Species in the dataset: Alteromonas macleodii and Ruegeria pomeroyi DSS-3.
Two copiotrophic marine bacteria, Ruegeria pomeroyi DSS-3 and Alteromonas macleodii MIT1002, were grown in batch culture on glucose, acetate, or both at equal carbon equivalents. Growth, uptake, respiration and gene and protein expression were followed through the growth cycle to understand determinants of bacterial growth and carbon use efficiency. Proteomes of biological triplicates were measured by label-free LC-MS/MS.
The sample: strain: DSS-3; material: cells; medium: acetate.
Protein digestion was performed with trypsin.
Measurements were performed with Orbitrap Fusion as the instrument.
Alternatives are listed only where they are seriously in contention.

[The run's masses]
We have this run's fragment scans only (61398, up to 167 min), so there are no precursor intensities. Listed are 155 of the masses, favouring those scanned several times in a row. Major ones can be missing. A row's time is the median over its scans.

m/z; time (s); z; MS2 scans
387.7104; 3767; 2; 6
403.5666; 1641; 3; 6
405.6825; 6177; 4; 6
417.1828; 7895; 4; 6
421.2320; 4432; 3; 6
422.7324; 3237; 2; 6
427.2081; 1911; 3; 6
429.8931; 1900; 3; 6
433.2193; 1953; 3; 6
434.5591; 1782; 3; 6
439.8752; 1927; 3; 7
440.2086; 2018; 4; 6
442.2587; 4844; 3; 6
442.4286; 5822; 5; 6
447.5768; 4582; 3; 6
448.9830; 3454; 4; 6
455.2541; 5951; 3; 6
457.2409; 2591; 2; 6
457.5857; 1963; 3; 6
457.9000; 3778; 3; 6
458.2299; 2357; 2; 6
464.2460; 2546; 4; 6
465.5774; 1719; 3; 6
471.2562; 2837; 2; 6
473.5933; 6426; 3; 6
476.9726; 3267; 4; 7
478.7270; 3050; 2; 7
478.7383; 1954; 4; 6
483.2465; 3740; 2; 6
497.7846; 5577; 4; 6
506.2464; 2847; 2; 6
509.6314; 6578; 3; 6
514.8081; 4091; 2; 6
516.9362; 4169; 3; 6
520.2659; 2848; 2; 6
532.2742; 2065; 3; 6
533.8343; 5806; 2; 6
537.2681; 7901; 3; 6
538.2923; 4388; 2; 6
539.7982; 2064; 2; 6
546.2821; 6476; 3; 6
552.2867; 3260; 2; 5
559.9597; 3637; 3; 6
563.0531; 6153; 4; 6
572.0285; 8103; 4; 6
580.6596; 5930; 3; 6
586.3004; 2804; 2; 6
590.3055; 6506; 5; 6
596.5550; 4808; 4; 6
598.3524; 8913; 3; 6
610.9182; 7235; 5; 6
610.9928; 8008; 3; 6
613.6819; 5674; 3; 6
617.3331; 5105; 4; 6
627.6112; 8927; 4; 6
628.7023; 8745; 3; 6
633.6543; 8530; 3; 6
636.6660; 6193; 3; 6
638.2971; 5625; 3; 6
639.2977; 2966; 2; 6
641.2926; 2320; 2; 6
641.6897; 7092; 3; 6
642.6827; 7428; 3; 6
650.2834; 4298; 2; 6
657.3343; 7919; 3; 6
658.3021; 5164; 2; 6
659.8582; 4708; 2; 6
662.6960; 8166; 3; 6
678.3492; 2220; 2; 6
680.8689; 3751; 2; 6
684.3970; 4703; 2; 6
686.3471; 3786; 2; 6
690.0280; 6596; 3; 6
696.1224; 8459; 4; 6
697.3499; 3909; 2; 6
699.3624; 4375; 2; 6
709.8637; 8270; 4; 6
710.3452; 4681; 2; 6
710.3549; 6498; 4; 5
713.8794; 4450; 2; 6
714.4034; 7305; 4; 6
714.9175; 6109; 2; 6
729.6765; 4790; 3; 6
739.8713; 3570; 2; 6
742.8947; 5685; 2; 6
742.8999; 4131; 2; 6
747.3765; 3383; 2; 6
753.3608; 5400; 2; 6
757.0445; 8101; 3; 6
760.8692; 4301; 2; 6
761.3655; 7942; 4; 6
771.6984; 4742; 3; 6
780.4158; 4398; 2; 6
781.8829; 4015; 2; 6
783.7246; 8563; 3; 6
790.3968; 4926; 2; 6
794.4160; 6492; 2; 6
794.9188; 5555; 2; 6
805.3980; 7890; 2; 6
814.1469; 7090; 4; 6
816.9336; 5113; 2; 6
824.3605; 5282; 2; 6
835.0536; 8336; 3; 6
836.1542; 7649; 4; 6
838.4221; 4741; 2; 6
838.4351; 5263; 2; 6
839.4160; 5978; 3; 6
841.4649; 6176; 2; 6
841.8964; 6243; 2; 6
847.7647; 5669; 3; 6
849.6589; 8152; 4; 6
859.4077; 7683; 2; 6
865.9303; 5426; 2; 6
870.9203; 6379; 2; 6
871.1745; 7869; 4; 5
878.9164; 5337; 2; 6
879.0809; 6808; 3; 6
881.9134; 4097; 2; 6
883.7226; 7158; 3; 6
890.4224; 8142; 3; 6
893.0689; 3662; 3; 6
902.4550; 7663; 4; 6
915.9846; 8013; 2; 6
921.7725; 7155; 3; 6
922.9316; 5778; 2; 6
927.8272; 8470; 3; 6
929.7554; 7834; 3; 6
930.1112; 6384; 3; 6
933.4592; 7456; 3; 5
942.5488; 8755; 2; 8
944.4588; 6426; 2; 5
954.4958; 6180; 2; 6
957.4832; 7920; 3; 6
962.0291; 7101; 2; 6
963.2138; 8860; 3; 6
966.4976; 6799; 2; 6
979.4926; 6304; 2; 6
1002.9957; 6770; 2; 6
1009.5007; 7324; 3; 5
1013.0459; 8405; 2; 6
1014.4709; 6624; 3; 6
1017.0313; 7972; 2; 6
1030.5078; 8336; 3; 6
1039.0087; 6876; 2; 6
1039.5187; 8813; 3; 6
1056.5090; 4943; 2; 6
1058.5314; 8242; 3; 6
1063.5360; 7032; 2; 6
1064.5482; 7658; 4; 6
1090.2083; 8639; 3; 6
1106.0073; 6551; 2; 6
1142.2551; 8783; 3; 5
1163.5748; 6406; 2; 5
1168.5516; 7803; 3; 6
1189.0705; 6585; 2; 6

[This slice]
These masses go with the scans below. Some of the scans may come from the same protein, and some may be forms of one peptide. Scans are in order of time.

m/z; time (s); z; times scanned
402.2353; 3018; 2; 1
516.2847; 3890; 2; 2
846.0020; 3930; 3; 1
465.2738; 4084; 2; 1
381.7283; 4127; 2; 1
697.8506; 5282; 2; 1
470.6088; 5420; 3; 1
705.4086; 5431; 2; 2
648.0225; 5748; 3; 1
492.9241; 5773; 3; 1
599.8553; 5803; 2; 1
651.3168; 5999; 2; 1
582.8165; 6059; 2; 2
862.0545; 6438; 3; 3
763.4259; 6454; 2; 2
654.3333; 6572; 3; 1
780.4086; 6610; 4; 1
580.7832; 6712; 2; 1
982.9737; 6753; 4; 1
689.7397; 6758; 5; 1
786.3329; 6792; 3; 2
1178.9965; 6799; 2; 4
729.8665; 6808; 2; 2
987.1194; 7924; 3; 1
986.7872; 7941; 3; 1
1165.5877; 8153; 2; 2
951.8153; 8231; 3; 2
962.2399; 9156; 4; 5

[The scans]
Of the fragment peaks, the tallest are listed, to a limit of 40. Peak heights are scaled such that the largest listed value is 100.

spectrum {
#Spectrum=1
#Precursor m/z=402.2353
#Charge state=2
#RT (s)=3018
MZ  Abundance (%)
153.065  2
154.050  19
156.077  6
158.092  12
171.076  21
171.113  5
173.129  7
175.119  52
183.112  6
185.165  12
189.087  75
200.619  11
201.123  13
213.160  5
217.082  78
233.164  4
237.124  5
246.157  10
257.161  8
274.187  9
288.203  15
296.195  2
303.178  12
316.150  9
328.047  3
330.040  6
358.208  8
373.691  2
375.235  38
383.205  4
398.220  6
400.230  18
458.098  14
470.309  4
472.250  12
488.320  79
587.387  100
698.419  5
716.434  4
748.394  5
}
Interpretation: SEVLTVR - very high
Protein: Transcriptional regulator, LysR family (SPO1640, Q5LSX4)
Peak identities: y1-NH3 at 158.09 | int(TV-CO) at 173.13 | y1 at 175.12 | int(TV-H2O) at 183.11 | int(VL-CO) at 185.17 | a2 at 189.09 | int(TV) at 201.12 | int(VL) at 213.16 | b2 at 217.08 | y2-NH3 at 257.16 | y2 at 274.19 | b3 at 316.15 | y3-NH3 at 358.21 | y3 at 375.24 | y4-H2O at 470.31 | y4 at 488.32 | y5 at 587.39 | y6-H2O at 698.42 | y6 at 716.43

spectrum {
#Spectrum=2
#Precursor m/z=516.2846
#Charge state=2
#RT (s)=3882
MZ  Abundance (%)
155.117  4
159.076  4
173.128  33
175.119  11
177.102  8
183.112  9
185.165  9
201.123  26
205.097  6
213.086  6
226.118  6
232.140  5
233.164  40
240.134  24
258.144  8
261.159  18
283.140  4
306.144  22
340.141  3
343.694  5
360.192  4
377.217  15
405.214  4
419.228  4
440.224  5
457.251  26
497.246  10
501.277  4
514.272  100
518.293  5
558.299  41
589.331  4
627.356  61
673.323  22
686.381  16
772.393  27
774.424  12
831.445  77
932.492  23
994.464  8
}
Interpretation: VTGFLGPQGR - very high
Protein: Transcription termination/antitermination protein NusG (nusG, Q5LMP7)
Peak identities: int(TG) at 159.08 | a2 at 173.13 | y1 at 175.12 | int(GF-CO) at 177.10 | b2-H2O at 183.11 | b2 at 201.12 | int(GF) at 205.10 | int(PQ) at 226.12 | y2 at 232.14 | int(FL-CO) at 233.16 | b3-H2O at 240.13 | b3 at 258.14 | int(FL) at 261.16 | int(GPQ) at 283.14 | int(TGF) at 306.14 | a4 at 377.22 | b4 at 405.21 | int(TGFL) at 419.23 | y4-NH3 at 440.22 | y4 at 457.25 | y5-NH3 at 497.25 | y5 at 514.27 | b5 at 518.29 | y6 at 627.36 | y7 at 774.42 | y8 at 831.45 | y9 at 932.49

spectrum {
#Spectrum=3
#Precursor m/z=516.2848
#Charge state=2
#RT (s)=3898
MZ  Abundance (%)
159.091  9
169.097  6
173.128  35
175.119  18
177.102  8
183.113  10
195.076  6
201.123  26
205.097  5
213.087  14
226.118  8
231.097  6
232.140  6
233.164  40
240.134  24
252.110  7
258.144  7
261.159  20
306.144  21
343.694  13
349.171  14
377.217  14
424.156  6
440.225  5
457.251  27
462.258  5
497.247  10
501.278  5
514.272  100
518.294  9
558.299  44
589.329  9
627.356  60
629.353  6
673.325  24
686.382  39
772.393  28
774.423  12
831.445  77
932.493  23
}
Same precursor as scan 2 and at about the same time. Shared peaks include that scan's y1, y2, y4, y5, y6, y7, y8 and y9.
Interpretation: VTGFLGPQGR - very high
Protein: Transcription termination/antitermination protein NusG (nusG, Q5LMP7)
Peak identities: a2 at 173.13 | y1 at 175.12 | int(GF-CO) at 177.10 | b2-H2O at 183.11 | b2 at 201.12 | int(GF) at 205.10 | int(PQ) at 226.12 | y2 at 232.14 | int(FL-CO) at 233.16 | b3-H2O at 240.13 | b3 at 258.14 | int(FL) at 261.16 | int(TGF) at 306.14 | y4-NH3 at 440.23 | y4 at 457.25 | y5-NH3 at 497.25 | y5 at 514.27 | b5 at 518.29 | y6 at 627.36 | y7 at 774.42 | y8 at 831.45 | y9 at 932.49

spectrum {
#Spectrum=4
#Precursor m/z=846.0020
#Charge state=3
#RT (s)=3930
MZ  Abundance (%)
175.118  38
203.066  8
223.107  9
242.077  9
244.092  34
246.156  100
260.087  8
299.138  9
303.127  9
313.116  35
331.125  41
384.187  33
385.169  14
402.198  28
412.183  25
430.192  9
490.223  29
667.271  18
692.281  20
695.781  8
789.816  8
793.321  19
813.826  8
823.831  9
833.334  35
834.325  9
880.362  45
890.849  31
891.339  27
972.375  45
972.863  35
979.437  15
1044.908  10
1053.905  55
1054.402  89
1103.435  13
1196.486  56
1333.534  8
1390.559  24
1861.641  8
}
Interpretation: AGDSVYYDSGMGHGC[Carbamidomethyl]VSTSDEDAR - very high
Protein: DNA-binding protein, putative (SPOA0056, Q5LLH1)
Peak identities: y1 at 175.12 | int(DS) at 203.07 | int(GDS-H2O) at 242.08 | b3 at 244.09 | y2 at 246.16 | int(GDS) at 260.09 | y5(2+) at 303.13 | b4-H2O at 313.12 | b4 at 331.13 | a5 at 402.20 | b5-H2O at 412.18 | b5 at 430.19 | y4 at 490.22 | y12(2+) at 667.27 | y6 at 692.28 | y13(2+) at 695.78 | y15(2+) at 789.82 | y7 at 793.32 | y16(2+) at 833.33 | y8 at 880.36 | y17(2+) at 890.85 | y18(2+) at 972.38 | y9 at 979.44 | y19-H2O(2+) at 1044.91 | y19(2+) at 1053.91 | y19(2+) iso1 at 1054.40 | y20(2+) at 1103.44 | y11 at 1196.49 | y12 at 1333.53 | y13 at 1390.56

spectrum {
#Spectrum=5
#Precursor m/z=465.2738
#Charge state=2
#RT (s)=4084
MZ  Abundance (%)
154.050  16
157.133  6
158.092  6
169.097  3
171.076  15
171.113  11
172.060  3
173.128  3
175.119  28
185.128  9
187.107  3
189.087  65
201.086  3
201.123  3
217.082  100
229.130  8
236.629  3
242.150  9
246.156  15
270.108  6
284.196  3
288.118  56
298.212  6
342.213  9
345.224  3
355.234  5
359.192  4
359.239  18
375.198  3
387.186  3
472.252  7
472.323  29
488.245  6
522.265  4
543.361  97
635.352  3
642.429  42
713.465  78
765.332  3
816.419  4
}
Interpretation: SEAVAILAR - very high
Protein: Cupin type-2 domain-containing protein (SPO1784, Q5LSI4)
Peak identities: y1-NH3 at 158.09 | int(AV) at 171.11 | y1 at 175.12 | a2 at 189.09 | int(EA) at 201.09 | b2 at 217.08 | y2-NH3 at 229.13 | int(AVA) at 242.15 | y2 at 246.16 | b3-H2O at 270.11 | int(VAI) at 284.20 | b3 at 288.12 | int(AIL) at 298.21 | y3-NH3 at 342.21 | int(AVAI) at 355.23 | a4 at 359.19 | y3 at 359.24 | b4 at 387.19 | y4 at 472.32 | y5 at 543.36 | y6 at 642.43 | y7 at 713.47
Likely also present: ALEHAILTAPEAR (3+, m/z 464.59): b2 at 185.13 | y3 at 375.20 | y4 at 472.25 | b5 at 522.27 | b6 at 635.35

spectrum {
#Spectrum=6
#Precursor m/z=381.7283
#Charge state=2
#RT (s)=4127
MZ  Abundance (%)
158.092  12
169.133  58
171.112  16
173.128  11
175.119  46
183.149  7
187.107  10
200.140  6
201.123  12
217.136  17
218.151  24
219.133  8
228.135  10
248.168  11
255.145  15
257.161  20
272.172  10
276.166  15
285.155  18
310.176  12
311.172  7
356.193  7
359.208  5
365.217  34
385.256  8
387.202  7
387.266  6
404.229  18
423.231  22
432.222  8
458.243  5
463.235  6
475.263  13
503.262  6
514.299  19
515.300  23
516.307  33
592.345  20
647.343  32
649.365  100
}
Interpretation: IGGGLFAK - very high
Protein: Protein-methionine-sulfoxide reductase catalytic subunit MsrP (msrP, Q5LNE0)
Peak identities: b2 at 171.11 | a3 at 200.14 | y2-NH3 at 201.12 | y2 at 218.15 | b3 at 228.14 | a4 at 257.16 | b4 at 285.16 | y3 at 365.22 | y6 at 592.35 | y7 at 649.37

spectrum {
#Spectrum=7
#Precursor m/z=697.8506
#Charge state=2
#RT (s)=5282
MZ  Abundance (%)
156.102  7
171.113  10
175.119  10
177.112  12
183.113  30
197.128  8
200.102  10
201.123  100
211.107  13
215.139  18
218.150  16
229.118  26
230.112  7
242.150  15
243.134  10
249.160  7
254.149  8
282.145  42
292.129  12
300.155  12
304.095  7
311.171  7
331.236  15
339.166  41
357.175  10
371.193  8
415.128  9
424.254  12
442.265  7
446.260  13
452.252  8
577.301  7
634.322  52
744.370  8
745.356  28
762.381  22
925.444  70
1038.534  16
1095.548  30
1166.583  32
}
Interpretation: EVAGLYQGMDLAK - very high
Protein: Protein-methionine-sulfoxide reductase catalytic subunit MsrP (msrP, Q5LNE0)
Peak identities: int(VA) at 171.11 | a2 at 201.12 | b2-H2O at 211.11 | y2 at 218.15 | b2 at 229.12 | int(AGL) at 242.15 | b3-H2O at 282.15 | int(YQ) at 292.13 | b3 at 300.16 | int(GMD) at 304.10 | y3 at 331.24 | b4-H2O at 339.17 | b4 at 357.18 | y4 at 446.26 | b5-H2O at 452.25 | y5 at 577.30 | y6 at 634.32 | y7-NH3 at 745.36 | y7 at 762.38 | y8 at 925.44 | y9 at 1038.53 | y10 at 1095.55 | y11 at 1166.58

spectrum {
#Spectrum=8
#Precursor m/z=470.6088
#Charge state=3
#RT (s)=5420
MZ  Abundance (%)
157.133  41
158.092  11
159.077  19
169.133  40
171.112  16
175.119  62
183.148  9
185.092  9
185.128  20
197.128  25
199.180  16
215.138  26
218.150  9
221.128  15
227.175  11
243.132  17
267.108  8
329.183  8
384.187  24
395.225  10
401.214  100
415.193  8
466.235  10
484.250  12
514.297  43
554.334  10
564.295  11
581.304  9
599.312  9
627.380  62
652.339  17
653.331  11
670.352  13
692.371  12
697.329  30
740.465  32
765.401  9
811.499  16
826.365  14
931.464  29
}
Interpretation: ALTGANAAILIPER - very high
Protein: UDP-N-acetylglucosamine--N-acetylmuramyl-(pentapeptide) pyrophosphoryl-undecaprenol N-acetylglucosamine transferase (murG, Q5LU63)
Peak identities: a2 at 157.13 | y1-NH3 at 158.09 | int(TG) at 159.08 | y1 at 175.12 | b2 at 185.13 | int(LT-H2O) at 197.13 | int(IL-CO) at 199.18 | int(LT) at 215.14 | int(IL) at 227.18 | y3-NH3 at 384.19 | y3 at 401.21 | y4 at 514.30 | b7-H2O at 581.30 | b7 at 599.31 | y5 at 627.38 | b8-H2O at 652.34 | b8 at 670.35 | y6 at 740.47 | y7 at 811.50

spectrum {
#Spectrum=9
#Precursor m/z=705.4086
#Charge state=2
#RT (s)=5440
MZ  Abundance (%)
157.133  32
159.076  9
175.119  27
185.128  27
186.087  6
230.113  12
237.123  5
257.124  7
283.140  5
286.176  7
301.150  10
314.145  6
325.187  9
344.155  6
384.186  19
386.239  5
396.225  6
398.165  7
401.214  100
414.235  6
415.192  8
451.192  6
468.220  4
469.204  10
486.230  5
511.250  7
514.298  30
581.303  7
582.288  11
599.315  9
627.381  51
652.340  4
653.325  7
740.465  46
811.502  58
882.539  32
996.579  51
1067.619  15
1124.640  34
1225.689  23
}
The same neutral mass as scan 8, in a different charge state and at about the same time. Shared peaks include that scan's b2, b7, y1, y3, y4, y5, y6 and y7.
Interpretation: ALTGANAAILIPER - very high
Protein: UDP-N-acetylglucosamine--N-acetylmuramyl-(pentapeptide) pyrophosphoryl-undecaprenol N-acetylglucosamine transferase (murG, Q5LU63)
Peak identities: a2 at 157.13 | int(TG) at 159.08 | y1 at 175.12 | b2 at 185.13 | int(AN) at 186.09 | int(TGA) at 230.11 | int(ANA) at 257.12 | b3 at 286.18 | int(GANA) at 314.15 | b4-H2O at 325.19 | int(TGAN) at 344.16 | y3-NH3 at 384.19 | a5 at 386.24 | b5-H2O at 396.23 | y3 at 401.21 | b5 at 414.24 | b6-NH3 at 511.25 | y4 at 514.30 | b7-H2O at 581.30 | b7-NH3 at 582.29 | b7 at 599.32 | y5 at 627.38 | b8-H2O at 652.34 | b8-NH3 at 653.33 | y6 at 740.47 | y7 at 811.50 | y8 at 882.54 | y9 at 996.58 | y10 at 1067.62 | y11 at 1124.64 | y12 at 1225.69

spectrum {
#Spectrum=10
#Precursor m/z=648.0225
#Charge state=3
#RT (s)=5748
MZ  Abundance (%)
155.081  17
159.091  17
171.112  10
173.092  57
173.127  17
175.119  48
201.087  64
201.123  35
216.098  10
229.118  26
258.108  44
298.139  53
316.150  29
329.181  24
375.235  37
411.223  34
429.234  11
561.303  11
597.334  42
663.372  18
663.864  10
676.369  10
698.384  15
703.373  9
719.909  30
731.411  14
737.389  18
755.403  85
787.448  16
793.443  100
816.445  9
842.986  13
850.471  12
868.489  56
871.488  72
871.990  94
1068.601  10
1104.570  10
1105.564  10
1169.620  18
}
Interpretation: AEGVFLRPQGGVGLADSLR - very high
Protein: Histidinol-phosphate aminotransferase (hisC, Q5LSR9)
Peak identities: int(GL) at 171.11 | a2 at 173.09 | int(SL-CO) at 173.13 | y1 at 175.12 | b2 at 201.09 | int(SL) at 201.12 | b3 at 258.11 | int(DSL-H2O) at 298.14 | int(DSL) at 316.15 | y6-NH3(2+) at 329.18 | y3 at 375.24 | y5 at 561.30 | y13(2+) at 663.37 | y14(2+) at 719.91 | y7 at 731.41 | y15(2+) at 793.44 | y16(2+) at 842.99 | y17(2+) at 871.49 | y17(2+) iso1 at 871.99 | y12 at 1169.62

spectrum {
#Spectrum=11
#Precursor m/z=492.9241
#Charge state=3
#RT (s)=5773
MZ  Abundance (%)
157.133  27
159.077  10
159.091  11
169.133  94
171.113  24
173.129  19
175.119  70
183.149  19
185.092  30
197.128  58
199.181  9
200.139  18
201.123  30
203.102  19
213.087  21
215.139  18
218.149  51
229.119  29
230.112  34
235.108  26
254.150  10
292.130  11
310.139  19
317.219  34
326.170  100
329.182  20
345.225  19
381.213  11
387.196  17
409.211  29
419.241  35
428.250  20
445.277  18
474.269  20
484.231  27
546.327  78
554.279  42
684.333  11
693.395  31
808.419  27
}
Interpretation: ETPVELDFTQVAK - very high
Protein: Transcription termination/antitermination protein NusG (nusG, Q5LMP7)
Peak identities: y2-H2O at 200.14 | y2-NH3 at 201.12 | a2 at 203.10 | b2-H2O at 213.09 | y2 at 218.15 | b3-H2O at 310.14 | y3 at 317.22 | int(PVE) at 326.17 | int(TQV) at 329.18 | b4-H2O at 409.21 | y4-NH3 at 428.25 | y4 at 445.28 | y5 at 546.33 | int(PVELD) at 554.28 | y6 at 693.40 | y7 at 808.42

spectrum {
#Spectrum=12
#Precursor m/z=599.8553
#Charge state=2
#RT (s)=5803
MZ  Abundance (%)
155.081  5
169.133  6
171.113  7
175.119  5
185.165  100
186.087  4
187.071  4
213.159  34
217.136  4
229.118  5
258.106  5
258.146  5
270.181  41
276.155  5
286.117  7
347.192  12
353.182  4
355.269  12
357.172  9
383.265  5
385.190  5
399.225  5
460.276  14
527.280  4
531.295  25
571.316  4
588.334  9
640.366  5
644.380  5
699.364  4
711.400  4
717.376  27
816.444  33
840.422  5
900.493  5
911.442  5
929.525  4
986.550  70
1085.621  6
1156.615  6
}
Interpretation: LVGLVEQLAEK - very high
Protein: UDP-N-acetylglucosamine--N-acetylmuramyl-(pentapeptide) pyrophosphoryl-undecaprenol N-acetylglucosamine transferase (murG, Q5LU63)
Peak identities: int(GL) at 171.11 | a2 at 185.17 | b2 at 213.16 | int(VE) at 229.12 | int(EQ) at 258.11 | y2-H2O at 258.15 | b3 at 270.18 | y2 at 276.16 | y3 at 347.19 | a4 at 355.27 | b4 at 383.27 | int(GLVE) at 399.23 | y4 at 460.28 | y5 at 588.33 | y6-H2O at 699.36 | y6 at 717.38 | y7 at 816.44 | y8 at 929.53 | y9 at 986.55 | y10 at 1085.62
Likely also present: IMLRELGSAGQIPGMVK (3+, m/z 600.67): y5 at 531.30 | y6 at 644.38 | b8 at 900.49 | b11 at 1156.62

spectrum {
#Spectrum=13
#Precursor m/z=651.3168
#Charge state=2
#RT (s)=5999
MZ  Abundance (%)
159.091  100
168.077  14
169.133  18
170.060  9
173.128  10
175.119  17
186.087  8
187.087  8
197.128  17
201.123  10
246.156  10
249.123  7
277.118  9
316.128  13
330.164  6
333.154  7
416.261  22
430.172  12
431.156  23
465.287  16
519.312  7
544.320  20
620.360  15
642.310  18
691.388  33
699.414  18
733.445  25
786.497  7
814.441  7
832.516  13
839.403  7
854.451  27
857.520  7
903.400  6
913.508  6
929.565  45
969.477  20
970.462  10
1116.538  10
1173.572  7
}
Interpretation: QGFDYFQGIAR - very high
Protein: Cupin type-2 domain-containing protein (SPO1784, Q5LSI4)
Peak identities: b2-H2O at 168.08 | y1 at 175.12 | b2 at 186.09 | y2 at 246.16 | b3-NH3 at 316.13 | b3 at 333.15 | y4 at 416.26 | b4-H2O at 430.17 | b4-NH3 at 431.16 | y5 at 544.32 | precursor-H2O(2+) at 642.31 | y6 at 691.39 | y7 at 854.45 | y8 at 969.48 | y9 at 1116.54 | y10 at 1173.57
Likely also present: ADWPVLTTSIAK (2+, m/z 651.36): y5 at 519.31 | y6 at 620.36 | y7 at 733.45 | y8 at 832.52 | y9 at 929.57

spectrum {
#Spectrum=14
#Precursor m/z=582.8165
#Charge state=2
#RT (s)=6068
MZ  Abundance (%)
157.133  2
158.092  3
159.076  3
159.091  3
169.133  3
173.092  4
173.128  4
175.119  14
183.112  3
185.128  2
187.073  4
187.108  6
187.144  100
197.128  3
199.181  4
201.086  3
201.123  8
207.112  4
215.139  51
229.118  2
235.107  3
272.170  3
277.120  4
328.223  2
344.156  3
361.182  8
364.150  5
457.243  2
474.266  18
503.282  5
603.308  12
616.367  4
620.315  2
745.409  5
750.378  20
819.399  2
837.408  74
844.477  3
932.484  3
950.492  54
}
Interpretation: TLISFEIGER - very high
Protein: Transcription termination/antitermination protein NusG (nusG, Q5LMP7)
Peak identities: y1-NH3 at 158.09 | int(GE-CO) at 159.08 | int(IS-CO) at 173.13 | y1 at 175.12 | int(IS-H2O) at 183.11 | int(GE) at 187.07 | a2 at 187.14 | b2-H2O at 197.13 | int(IS) at 201.12 | int(SF-CO) at 207.11 | b2 at 215.14 | int(SF) at 235.11 | int(FE) at 277.12 | b3 at 328.22 | y3-NH3 at 344.16 | y3 at 361.18 | int(SFE) at 364.15 | y4-NH3 at 457.24 | y4 at 474.27 | y5 at 603.31 | y6 at 750.38 | y7-H2O at 819.40 | y7 at 837.41 | y8-H2O at 932.48 | y8 at 950.49

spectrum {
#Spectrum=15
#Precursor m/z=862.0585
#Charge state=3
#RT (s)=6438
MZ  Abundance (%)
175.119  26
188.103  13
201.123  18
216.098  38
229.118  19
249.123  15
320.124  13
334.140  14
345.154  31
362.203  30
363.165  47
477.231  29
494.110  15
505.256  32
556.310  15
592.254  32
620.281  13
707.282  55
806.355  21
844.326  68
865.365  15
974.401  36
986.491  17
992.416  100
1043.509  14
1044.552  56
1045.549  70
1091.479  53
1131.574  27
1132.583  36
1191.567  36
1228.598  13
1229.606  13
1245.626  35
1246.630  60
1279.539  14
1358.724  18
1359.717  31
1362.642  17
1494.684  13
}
Interpretation: VKVNDGPFEGFDGMVEGVDDDSQK - very high
Protein: Transcription termination/antitermination protein NusG (nusG, Q5LMP7)
Peak identities: int(GFD) at 320.12 | int(FEG) at 334.14 | y3 at 362.20 | y4 at 477.23 | b5 at 556.31 | y5 at 592.25 | y6 at 707.28 | y7 at 806.36 | y9-H2O at 974.40 | b9 at 986.49 | y9 at 992.42 | b10 at 1043.51 | y10 at 1091.48 | y12 at 1279.54 | b13 at 1362.64

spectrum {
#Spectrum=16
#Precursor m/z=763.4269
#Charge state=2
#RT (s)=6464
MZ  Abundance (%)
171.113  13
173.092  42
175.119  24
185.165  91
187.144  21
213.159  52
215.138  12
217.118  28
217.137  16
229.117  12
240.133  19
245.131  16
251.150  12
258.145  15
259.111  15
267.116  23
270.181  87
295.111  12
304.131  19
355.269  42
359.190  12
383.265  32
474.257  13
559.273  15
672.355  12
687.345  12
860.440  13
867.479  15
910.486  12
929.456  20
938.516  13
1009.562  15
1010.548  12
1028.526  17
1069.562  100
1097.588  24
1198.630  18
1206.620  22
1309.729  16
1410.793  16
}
Compared with scan 12, the neutral mass is about 327.14 Da heavier. Shared peaks include scan 12's b2, b3 and b4.
Interpretation: LVGLVEQLAEKETP - high
Protein: UDP-N-acetylglucosamine--N-acetylmuramyl-(pentapeptide) pyrophosphoryl-undecaprenol N-acetylglucosamine transferase (murG, Q5LU63)
Peak identities: a2 at 185.17 | b2 at 213.16 | y2 at 217.12 | b3 at 270.18 | a4 at 355.27 | int(KET) at 359.19 | b4 at 383.27 | y4 at 474.26 | b12 at 1309.73 | b13 at 1410.79

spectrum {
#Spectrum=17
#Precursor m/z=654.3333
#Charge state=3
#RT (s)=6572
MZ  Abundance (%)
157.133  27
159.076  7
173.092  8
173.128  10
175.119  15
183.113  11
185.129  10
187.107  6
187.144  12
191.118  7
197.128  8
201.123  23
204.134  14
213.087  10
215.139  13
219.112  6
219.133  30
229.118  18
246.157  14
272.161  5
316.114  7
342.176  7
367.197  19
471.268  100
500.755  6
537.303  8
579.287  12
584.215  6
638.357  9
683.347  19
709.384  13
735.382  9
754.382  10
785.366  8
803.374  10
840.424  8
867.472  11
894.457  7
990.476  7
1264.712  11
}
Interpretation: LDEAMHPLTLMATGIYGK - high
Protein: Protein-methionine-sulfoxide reductase catalytic subunit MsrP (msrP, Q5LNE0)
Peak identities: y2-NH3 at 187.11 | a2 at 201.12 | y2 at 204.13 | b2 at 229.12 | int(TGI) at 272.16 | int(DEA) at 316.11 | y3 at 367.20 | y5 at 537.30 | y6 at 638.36 | y7 at 709.38 | y8 at 840.42 | b9-H2O at 990.48 | y12 at 1264.71

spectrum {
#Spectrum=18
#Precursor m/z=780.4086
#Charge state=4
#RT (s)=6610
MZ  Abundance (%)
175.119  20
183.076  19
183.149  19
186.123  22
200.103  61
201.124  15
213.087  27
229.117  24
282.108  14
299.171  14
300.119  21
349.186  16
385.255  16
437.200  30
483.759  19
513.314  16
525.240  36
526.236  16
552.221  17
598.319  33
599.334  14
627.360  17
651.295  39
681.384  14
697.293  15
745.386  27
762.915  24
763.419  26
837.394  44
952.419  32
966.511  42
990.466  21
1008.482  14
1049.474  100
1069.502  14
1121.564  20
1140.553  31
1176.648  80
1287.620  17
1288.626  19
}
Interpretation: LDEAMHPLTLMATGIYGKPLPNQNGAPLR - moderate; alternatively LDEAMHPLTLMATGLYGKPLPNQNGAPLR - very low
Protein: Protein-methionine-sulfoxide reductase catalytic subunit MsrP (msrP, Q5LNE0)
Peak identities (best match): y1 at 175.12 | a2 at 201.12 | b2 at 229.12 | int(YGK) at 349.19 | y3 at 385.26 | y9(2+) at 483.76 | y5 at 513.31 | y17(3+) at 599.33 | y6 at 627.36 | y13(2+) at 681.38 | b6 at 697.29 | y14(2+) at 762.92 | y14(2+) iso1 at 763.42 | y9 at 966.51 | b9-H2O at 990.47 | b9 at 1008.48 | b10 at 1121.56 | y11 at 1176.65
Likely also present: AQVEDPKSDVAFPDSVVDMMR (3+, m/z 779.37): b2 at 200.10 | b3 at 299.17 | y3 at 437.20 | y5 at 651.30 | y7 at 837.39 | y8 at 952.42 | y9 at 1049.47 | b11 at 1140.55 | b12 at 1287.62

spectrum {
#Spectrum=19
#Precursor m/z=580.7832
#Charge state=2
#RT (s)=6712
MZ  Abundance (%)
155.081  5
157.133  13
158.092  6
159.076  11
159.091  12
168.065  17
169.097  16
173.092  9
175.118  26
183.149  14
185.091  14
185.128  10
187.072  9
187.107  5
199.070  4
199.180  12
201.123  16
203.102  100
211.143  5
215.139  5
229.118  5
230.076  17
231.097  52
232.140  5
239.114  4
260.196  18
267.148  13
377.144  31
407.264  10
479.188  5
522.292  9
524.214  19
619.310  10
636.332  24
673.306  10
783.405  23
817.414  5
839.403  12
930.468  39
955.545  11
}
Interpretation: TEFFNDFLK - very high
Protein: Transcriptional regulator, LuxR family (SPO1488, Q5LTC6)
Peak identities: a2 at 203.10 | int(ND) at 230.08 | b2 at 231.10 | y2 at 260.20 | int(FND) at 377.14 | y3 at 407.26 | y4 at 522.29 | int(FFND) at 524.21 | y5-NH3 at 619.31 | y5 at 636.33 | y6 at 783.41 | y7 at 930.47

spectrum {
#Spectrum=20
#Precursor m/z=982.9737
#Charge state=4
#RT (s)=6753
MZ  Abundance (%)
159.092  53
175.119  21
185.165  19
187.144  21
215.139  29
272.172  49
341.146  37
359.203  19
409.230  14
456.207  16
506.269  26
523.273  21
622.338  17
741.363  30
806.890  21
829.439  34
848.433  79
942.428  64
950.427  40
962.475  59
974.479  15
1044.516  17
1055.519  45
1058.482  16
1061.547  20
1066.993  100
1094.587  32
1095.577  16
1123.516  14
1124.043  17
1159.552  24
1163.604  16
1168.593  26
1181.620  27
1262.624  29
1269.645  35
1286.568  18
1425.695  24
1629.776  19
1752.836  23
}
Interpretation: ITLTDREPPASWNMAIPNEYGFYSNVNPEVNHPR - very high
Protein: Protein-methionine-sulfoxide reductase catalytic subunit MsrP (msrP, Q5LNE0)
Peak identities: immonium W at 159.09 | y1 at 175.12 | a2 at 187.14 | b2 at 215.14 | y2 at 272.17 | int(PNE) at 341.15 | y3 at 409.23 | y4 at 523.27 | y5 at 622.34 | b13(2+) at 741.36 | b14(2+) at 806.89 | b7 at 829.44 | y7 at 848.43 | y8 at 962.48 | y9-NH3 at 1044.52 | y18-NH3(2+) at 1058.48 | y9 at 1061.55 | y18(2+) at 1066.99 | b10 at 1094.59 | b11-H2O at 1163.60 | b11 at 1181.62 | y11 at 1262.62 | y12 at 1425.70 | y14 at 1629.78

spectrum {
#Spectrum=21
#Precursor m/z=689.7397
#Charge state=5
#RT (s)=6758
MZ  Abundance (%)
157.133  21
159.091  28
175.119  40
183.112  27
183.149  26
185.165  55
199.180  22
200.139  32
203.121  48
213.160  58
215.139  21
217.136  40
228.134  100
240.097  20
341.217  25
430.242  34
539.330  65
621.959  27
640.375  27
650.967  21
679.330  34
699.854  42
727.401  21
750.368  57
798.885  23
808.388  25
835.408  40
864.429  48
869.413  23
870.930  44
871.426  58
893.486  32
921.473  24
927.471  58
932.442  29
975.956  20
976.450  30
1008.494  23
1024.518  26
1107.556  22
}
Interpretation: none found

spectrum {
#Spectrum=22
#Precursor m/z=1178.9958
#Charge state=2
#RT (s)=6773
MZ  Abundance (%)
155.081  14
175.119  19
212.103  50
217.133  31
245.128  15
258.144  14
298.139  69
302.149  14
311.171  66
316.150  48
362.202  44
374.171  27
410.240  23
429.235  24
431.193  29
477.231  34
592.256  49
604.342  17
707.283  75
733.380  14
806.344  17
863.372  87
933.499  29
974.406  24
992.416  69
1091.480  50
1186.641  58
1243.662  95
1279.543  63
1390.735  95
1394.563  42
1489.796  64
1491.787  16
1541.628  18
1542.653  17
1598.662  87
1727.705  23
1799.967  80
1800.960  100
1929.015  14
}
Against scan 15, the neutral mass is about 227.18 Da lighter. Shared peaks include that scan's y3, y4, y5, y6, y7, y9, y10 and y12.
Interpretation: VNDGPFEGFDGMVEGVDDDSQK - very high
Protein: Transcription termination/antitermination protein NusG (nusG, Q5LMP7)
Peak identities: int(GP) at 155.08 | int(PF-CO) at 217.13 | int(PF) at 245.13 | y2-NH3 at 258.14 | int(GPF) at 302.15 | y3 at 362.20 | int(PFE) at 374.17 | int(GPFE) at 431.19 | y4 at 477.23 | y5 at 592.26 | y6 at 707.28 | y7 at 806.34 | y8 at 863.37 | y9-H2O at 974.41 | y9 at 992.42 | y10 at 1091.48 | y12 at 1279.54 | y13 at 1394.56 | y14 at 1541.63 | y15 at 1598.66 | y16 at 1727.71
Likely also present: DTVIEPNVVFGPGVTVESGATIR (2+, m/z 1179.13): y1 at 175.12 | b3 at 316.15 | b4 at 429.24 | y6 at 604.34 | y7 at 733.38 | y9 at 933.50 | y12 at 1186.64 | y13 at 1243.66 | y14 at 1390.74 | y15 at 1489.80 | y18 at 1799.97 | y19 at 1929.02

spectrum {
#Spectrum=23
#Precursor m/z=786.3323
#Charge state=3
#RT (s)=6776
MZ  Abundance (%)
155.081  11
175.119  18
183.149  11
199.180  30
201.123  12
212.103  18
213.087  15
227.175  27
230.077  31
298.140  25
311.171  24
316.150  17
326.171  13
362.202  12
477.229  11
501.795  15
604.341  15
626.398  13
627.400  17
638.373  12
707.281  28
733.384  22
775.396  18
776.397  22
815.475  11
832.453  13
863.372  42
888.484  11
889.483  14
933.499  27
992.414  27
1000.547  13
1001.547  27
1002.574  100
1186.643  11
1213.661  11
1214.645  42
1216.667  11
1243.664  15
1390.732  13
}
The same neutral mass as scan 22, in a different charge state and at about the same time. Recurring here: scan 22's y3, y4, y6, y8 and y9.
Interpretation: VNDGPFEGFDGMVEGVDDDSQK - low
Protein: Transcription termination/antitermination protein NusG (nusG, Q5LMP7), if the peptide is right
Peak identities: y3 at 362.20 | y4 at 477.23 | y6 at 707.28 | y8 at 863.37 | y9 at 992.41
Likely also present: DTVIEPNVVFGPGVTVESGATIR (3+, m/z 786.41): y1 at 175.12 | b3 at 316.15 | y6 at 604.34 | y7 at 733.38 | y8 at 832.45 | y9 at 933.50 | y12 at 1186.64 | y13 at 1243.66 | y14 at 1390.73

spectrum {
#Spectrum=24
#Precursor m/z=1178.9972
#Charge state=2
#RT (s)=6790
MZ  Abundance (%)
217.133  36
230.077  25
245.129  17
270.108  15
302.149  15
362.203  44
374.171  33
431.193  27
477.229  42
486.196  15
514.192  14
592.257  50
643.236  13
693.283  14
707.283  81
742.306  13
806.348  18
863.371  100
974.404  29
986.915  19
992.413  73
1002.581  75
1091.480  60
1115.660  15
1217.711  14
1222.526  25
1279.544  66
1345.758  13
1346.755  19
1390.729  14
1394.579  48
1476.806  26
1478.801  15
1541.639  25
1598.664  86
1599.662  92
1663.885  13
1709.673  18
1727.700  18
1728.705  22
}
The same precursor as scan 22 and at about the same time. Shared peaks include scan 22's y8, y9, y10, y12, y13, y14, y15 and y16.
Interpretation: VNDGPFEGFDGMVEGVDDDSQK - very high
Protein: Transcription termination/antitermination protein NusG (nusG, Q5LMP7)
Peak identities: int(PF-CO) at 217.13 | int(ND) at 230.08 | int(PF) at 245.13 | int(DGP) at 270.11 | int(GPF) at 302.15 | y3 at 362.20 | int(PFE) at 374.17 | int(GPFE) at 431.19 | y4 at 477.23 | y5 at 592.26 | int(PFEGFD) at 693.28 | y6 at 707.28 | b7-NH3 at 742.31 | y7 at 806.35 | y8 at 863.37 | y9-H2O at 974.40 | y9 at 992.41 | y10 at 1091.48 | y11 at 1222.53 | y12 at 1279.54 | y13 at 1394.58 | y14 at 1541.64 | y15 at 1598.66 | y15 iso1 at 1599.66 | y16 at 1727.70 | y16 iso1 at 1728.71

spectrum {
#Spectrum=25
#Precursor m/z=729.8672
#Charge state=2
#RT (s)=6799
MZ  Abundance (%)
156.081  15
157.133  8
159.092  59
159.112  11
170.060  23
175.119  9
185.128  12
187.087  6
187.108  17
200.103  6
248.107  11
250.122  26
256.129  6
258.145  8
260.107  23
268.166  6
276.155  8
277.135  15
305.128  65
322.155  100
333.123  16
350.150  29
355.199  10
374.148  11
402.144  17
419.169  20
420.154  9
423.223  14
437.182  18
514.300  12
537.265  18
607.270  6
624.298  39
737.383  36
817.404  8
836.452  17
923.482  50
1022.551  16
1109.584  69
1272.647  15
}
Interpretation: WYSVSVLSNFEK - very high
Protein: Transcription termination/antitermination protein NusG (nusG, Q5LMP7)
Peak identities: immonium W at 159.09 | int(SV-CO) at 159.11 | int(SV) at 187.11 | y2-H2O at 258.15 | y2 at 276.16 | a2 at 322.16 | b2 at 350.15 | b3-H2O at 419.17 | y3 at 423.22 | b3 at 437.18 | y4 at 537.27 | y5-NH3 at 607.27 | y5 at 624.30 | y6 at 737.38 | y7 at 836.45 | y8 at 923.48 | y9 at 1022.55 | y10 at 1109.58 | y11 at 1272.65

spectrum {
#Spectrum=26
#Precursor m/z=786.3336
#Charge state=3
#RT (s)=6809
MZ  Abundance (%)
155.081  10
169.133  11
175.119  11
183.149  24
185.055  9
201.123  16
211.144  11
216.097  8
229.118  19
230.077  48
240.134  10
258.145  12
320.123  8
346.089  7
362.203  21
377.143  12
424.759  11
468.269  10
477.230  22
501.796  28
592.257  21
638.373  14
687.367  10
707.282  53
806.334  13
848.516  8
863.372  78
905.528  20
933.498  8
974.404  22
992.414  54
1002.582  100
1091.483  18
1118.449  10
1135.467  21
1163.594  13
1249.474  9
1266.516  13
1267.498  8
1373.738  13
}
Same neutral mass as scan 24, at another charge and at about the same time. Recurring here: scan 24's y3, y4, y5, y6, y8, y9 and y10.
Interpretation: VNDGPFEGFDGMVEGVDDDSQK - high
Protein: Transcription termination/antitermination protein NusG (nusG, Q5LMP7)
Peak identities: int(GP) at 155.08 | int(VE-CO) at 201.12 | int(SQ) at 216.10 | int(VE) at 229.12 | int(ND) at 230.08 | y2-NH3 at 258.15 | int(GFD) at 320.12 | int(DDD) at 346.09 | y3 at 362.20 | int(GFDG) at 377.14 | y4 at 477.23 | y5 at 592.26 | y6 at 707.28 | y8 at 863.37 | y9-H2O at 974.40 | y9 at 992.41 | y10 at 1091.48 | b11-NH3 at 1118.45 | b11 at 1135.47 | b12-NH3 at 1249.47 | b12 at 1266.52

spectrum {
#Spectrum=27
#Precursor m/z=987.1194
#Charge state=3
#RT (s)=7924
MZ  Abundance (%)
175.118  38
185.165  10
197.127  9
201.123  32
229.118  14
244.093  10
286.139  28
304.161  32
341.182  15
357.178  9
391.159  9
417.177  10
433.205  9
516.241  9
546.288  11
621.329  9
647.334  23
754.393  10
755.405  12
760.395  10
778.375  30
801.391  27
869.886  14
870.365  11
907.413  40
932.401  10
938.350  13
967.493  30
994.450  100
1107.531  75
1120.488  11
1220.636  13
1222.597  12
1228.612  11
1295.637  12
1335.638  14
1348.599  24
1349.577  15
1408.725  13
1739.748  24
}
Interpretation: IDGMVERPGDYDFQDILSEMTIEER with an M+1 precursor - high; alternatively IDGMVERPGDYDFQ[Deamidated]DILSEMTIEER - very low
Protein: Protein-methionine-sulfoxide reductase catalytic subunit MsrP (msrP, Q5LNE0)
Peak identities (best match): y1 at 175.12 | a2 at 201.12 | b2 at 229.12 | int(QD) at 244.09 | b3 at 286.14 | y2 at 304.16 | int(QDI) at 357.18 | int(DFQ) at 391.16 | b4 at 417.18 | y3 at 433.21 | b5 at 516.24 | y4 at 546.29 | y5 at 647.33 | y6 at 778.38 | b7 at 801.39 | y7 at 907.41 | y8 at 994.45 | y9 at 1107.53 | y11 at 1335.64

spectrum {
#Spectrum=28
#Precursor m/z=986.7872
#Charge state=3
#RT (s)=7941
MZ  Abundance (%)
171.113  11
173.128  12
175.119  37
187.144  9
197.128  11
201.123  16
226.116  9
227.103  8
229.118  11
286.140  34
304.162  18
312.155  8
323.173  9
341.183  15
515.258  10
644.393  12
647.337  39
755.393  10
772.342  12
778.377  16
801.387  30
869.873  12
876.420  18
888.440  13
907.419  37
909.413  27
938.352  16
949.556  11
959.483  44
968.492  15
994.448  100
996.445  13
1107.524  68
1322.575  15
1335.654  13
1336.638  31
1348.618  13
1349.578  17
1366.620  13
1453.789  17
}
Interpretation: IDGMVERPGDYDFQDILSEMTIEER - very high
Protein: Protein-methionine-sulfoxide reductase catalytic subunit MsrP (msrP, Q5LNE0)
Peak identities: y1 at 175.12 | a2 at 201.12 | b2 at 229.12 | b3 at 286.14 | y2 at 304.16 | y5 at 647.34 | y6 at 778.38 | b7 at 801.39 | b15(2+) at 869.87 | y7 at 907.42 | y8 at 994.45 | y11 at 1335.65

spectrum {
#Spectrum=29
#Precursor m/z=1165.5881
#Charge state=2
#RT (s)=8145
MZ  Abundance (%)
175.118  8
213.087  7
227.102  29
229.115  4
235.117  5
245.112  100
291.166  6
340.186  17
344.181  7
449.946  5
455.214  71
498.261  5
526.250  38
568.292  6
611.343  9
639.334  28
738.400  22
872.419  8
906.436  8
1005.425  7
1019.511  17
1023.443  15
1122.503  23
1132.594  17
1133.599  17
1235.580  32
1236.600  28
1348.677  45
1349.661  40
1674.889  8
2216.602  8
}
Interpretation: TDPHEQESVVLLPELDALVPE - high
Protein: Cupin type-2 domain-containing protein (SPO1784, Q5LSI4)
Peak identities: int(DP) at 213.09 | y2-H2O at 227.10 | int(PH) at 235.12 | y2 at 245.11 | int(LPE) at 340.19 | y3 at 344.18 | int(PELD) at 455.21 | int(PELDA) at 526.25 | int(PELDAL) at 639.33 | y7-H2O at 738.40 | b9-H2O at 1005.43 | b9 at 1023.44 | b10 at 1122.50 | b11 at 1235.58 | b12 at 1348.68

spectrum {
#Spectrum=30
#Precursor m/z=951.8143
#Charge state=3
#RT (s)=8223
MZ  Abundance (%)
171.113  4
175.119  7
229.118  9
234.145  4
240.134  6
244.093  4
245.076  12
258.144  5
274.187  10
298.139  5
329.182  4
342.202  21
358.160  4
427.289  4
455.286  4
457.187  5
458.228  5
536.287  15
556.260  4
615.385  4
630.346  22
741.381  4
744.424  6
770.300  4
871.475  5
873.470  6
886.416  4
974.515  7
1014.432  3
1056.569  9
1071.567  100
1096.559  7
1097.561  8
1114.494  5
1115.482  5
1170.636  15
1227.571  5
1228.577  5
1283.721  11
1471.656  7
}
Interpretation: ASVAENGLEDQIDEVLVPTEEVIEVR - very high
Protein: Transcription termination/antitermination protein NusG (nusG, Q5LMP7)
Peak identities: int(VA) at 171.11 | y1 at 175.12 | int(ID) at 229.12 | b3-H2O at 240.13 | int(EN) at 244.09 | int(ED) at 245.08 | b3 at 258.14 | y2 at 274.19 | b4 at 329.18 | int(EVL) at 342.20 | int(LED) at 358.16 | b5 at 458.23 | y9(2+) at 536.29 | int(PTEEV) at 556.26 | y5 at 615.39 | y6 at 744.42 | y7 at 873.47 | y8 at 974.52 | y9 at 1071.57 | b11 at 1114.49 | y10 at 1170.64 | y11 at 1283.72 | b14 at 1471.66

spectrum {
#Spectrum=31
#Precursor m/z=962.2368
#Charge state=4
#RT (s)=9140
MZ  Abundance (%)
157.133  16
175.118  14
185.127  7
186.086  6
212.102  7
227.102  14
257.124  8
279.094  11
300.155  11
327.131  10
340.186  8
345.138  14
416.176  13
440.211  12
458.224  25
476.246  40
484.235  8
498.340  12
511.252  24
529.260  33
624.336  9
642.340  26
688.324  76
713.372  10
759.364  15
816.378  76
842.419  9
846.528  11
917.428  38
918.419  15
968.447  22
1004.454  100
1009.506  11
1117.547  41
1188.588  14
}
Interpretation: ALDSAALAEQIAAVLTHPDAALQMANAALSTGAPDATER - high
Protein: UDP-N-acetylglucosamine--N-acetylmuramyl-(pentapeptide) pyrophosphoryl-undecaprenol N-acetylglucosamine transferase (murG, Q5LU63)
Peak identities: a2 at 157.13 | y1 at 175.12 | b2 at 185.13 | int(AN) at 186.09 | int(ANA) at 257.12 | b3 at 300.16 | int(DSAA) at 345.14 | b5-H2O at 440.21 | b5 at 458.22 | y4 at 476.25 | b6-H2O at 511.25 | b6 at 529.26 | b7-H2O at 624.34 | b7 at 642.34 | y6 at 688.32 | b8 at 713.37 | y7 at 759.36 | y8 at 816.38 | b9 at 842.42 | y9 at 917.43 | y10 at 1004.45 | y11 at 1117.55 | y12 at 1188.59

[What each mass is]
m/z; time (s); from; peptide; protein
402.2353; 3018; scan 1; SEVLTVR; Transcriptional regulator, LysR family (Q5LSX4)
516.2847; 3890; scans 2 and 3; VTGFLGPQGR; nusG
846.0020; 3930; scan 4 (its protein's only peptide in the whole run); AGDSVYYDSGMGHGC[Carbamidomethyl]VSTSDEDAR; DNA-binding protein, putative (Q5LLH1) (rests on one peptide)
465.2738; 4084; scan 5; SEAVAILAR; Cupin type-2 domain-containing protein (Q5LSI4)
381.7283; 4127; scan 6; IGGGLFAK; msrP
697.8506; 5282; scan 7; EVAGLYQGMDLAK; msrP
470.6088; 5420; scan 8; ALTGANAAILIPER; murG
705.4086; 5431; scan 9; ALTGANAAILIPER; murG
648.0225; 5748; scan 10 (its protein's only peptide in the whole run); AEGVFLRPQGGVGLADSLR; hisC (rests on one peptide)
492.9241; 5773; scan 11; ETPVELDFTQVAK; nusG
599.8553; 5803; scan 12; LVGLVEQLAEK; murG
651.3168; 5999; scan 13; QGFDYFQGIAR; Cupin type-2 domain-containing protein (Q5LSI4)
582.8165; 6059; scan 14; TLISFEIGER; nusG
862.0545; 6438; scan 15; VKVNDGPFEGFDGMVEGVDDDSQK; nusG
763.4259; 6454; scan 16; LVGLVEQLAEKETP; murG
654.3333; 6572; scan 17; LDEAMHPLTLMATGIYGK; msrP
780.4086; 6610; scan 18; LDEAMHPLTLMATGIYGKPLPNQNGAPLR (I or L uncertain); msrP
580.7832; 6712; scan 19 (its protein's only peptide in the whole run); TEFFNDFLK; Transcriptional regulator, LuxR family (Q5LTC6) (rests on one peptide)
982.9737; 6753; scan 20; ITLTDREPPASWNMAIPNEYGFYSNVNPEVNHPR; msrP
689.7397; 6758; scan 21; unknown; -
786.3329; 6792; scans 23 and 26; VNDGPFEGFDGMVEGVDDDSQK; nusG
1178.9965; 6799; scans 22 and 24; VNDGPFEGFDGMVEGVDDDSQK; nusG
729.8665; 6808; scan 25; WYSVSVLSNFEK; nusG
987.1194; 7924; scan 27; IDGMVERPGDYDFQDILSEMTIEER with an M+1 precursor; msrP
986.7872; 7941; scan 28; IDGMVERPGDYDFQDILSEMTIEER; msrP
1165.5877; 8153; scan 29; TDPHEQESVVLLPELDALVPE; Cupin type-2 domain-containing protein (Q5LSI4)
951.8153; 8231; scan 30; ASVAENGLEDQIDEVLVPTEEVIEVR; nusG
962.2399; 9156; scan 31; ALDSAALAEQIAAVLTHPDAALQMANAALSTGAPDATER; murG

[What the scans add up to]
- Scans 2, 3, 11, 14, 15, 22, 24, 25, 26 and 30: 7 peptides of Transcription termination/antitermination protein NusG (nusG, Q5LMP7). These scans cover residues 5-16, 24-49, 85-94, 119-152 and 163-175 of its 177 residues. Scan 23 may belong here too.
- Scans 5, 13 and 29: 3 peptides of Cupin type-2 domain-containing protein (SPO1784, Q5LSI4). These scans cover residues 22-32 and 108-137 of its 137 residues.
- Scans 6, 7, 17, 18, 20, 27 and 28: 6 peptides of Protein-methionine-sulfoxide reductase catalytic subunit MsrP (msrP, Q5LNE0). These scans cover residues 87-111, 177-205, 223-256, 265-272 and 285-297 of its 299 residues.
- Scans 8, 9, 12, 16 and 31: 4 peptides of UDP-N-acetylglucosamine--N-acetylmuramyl-(pentapeptide) pyrophosphoryl-undecaprenol N-acetylglucosamine transferase (murG, Q5LU63). These scans cover residues 299-365 of its 365 residues.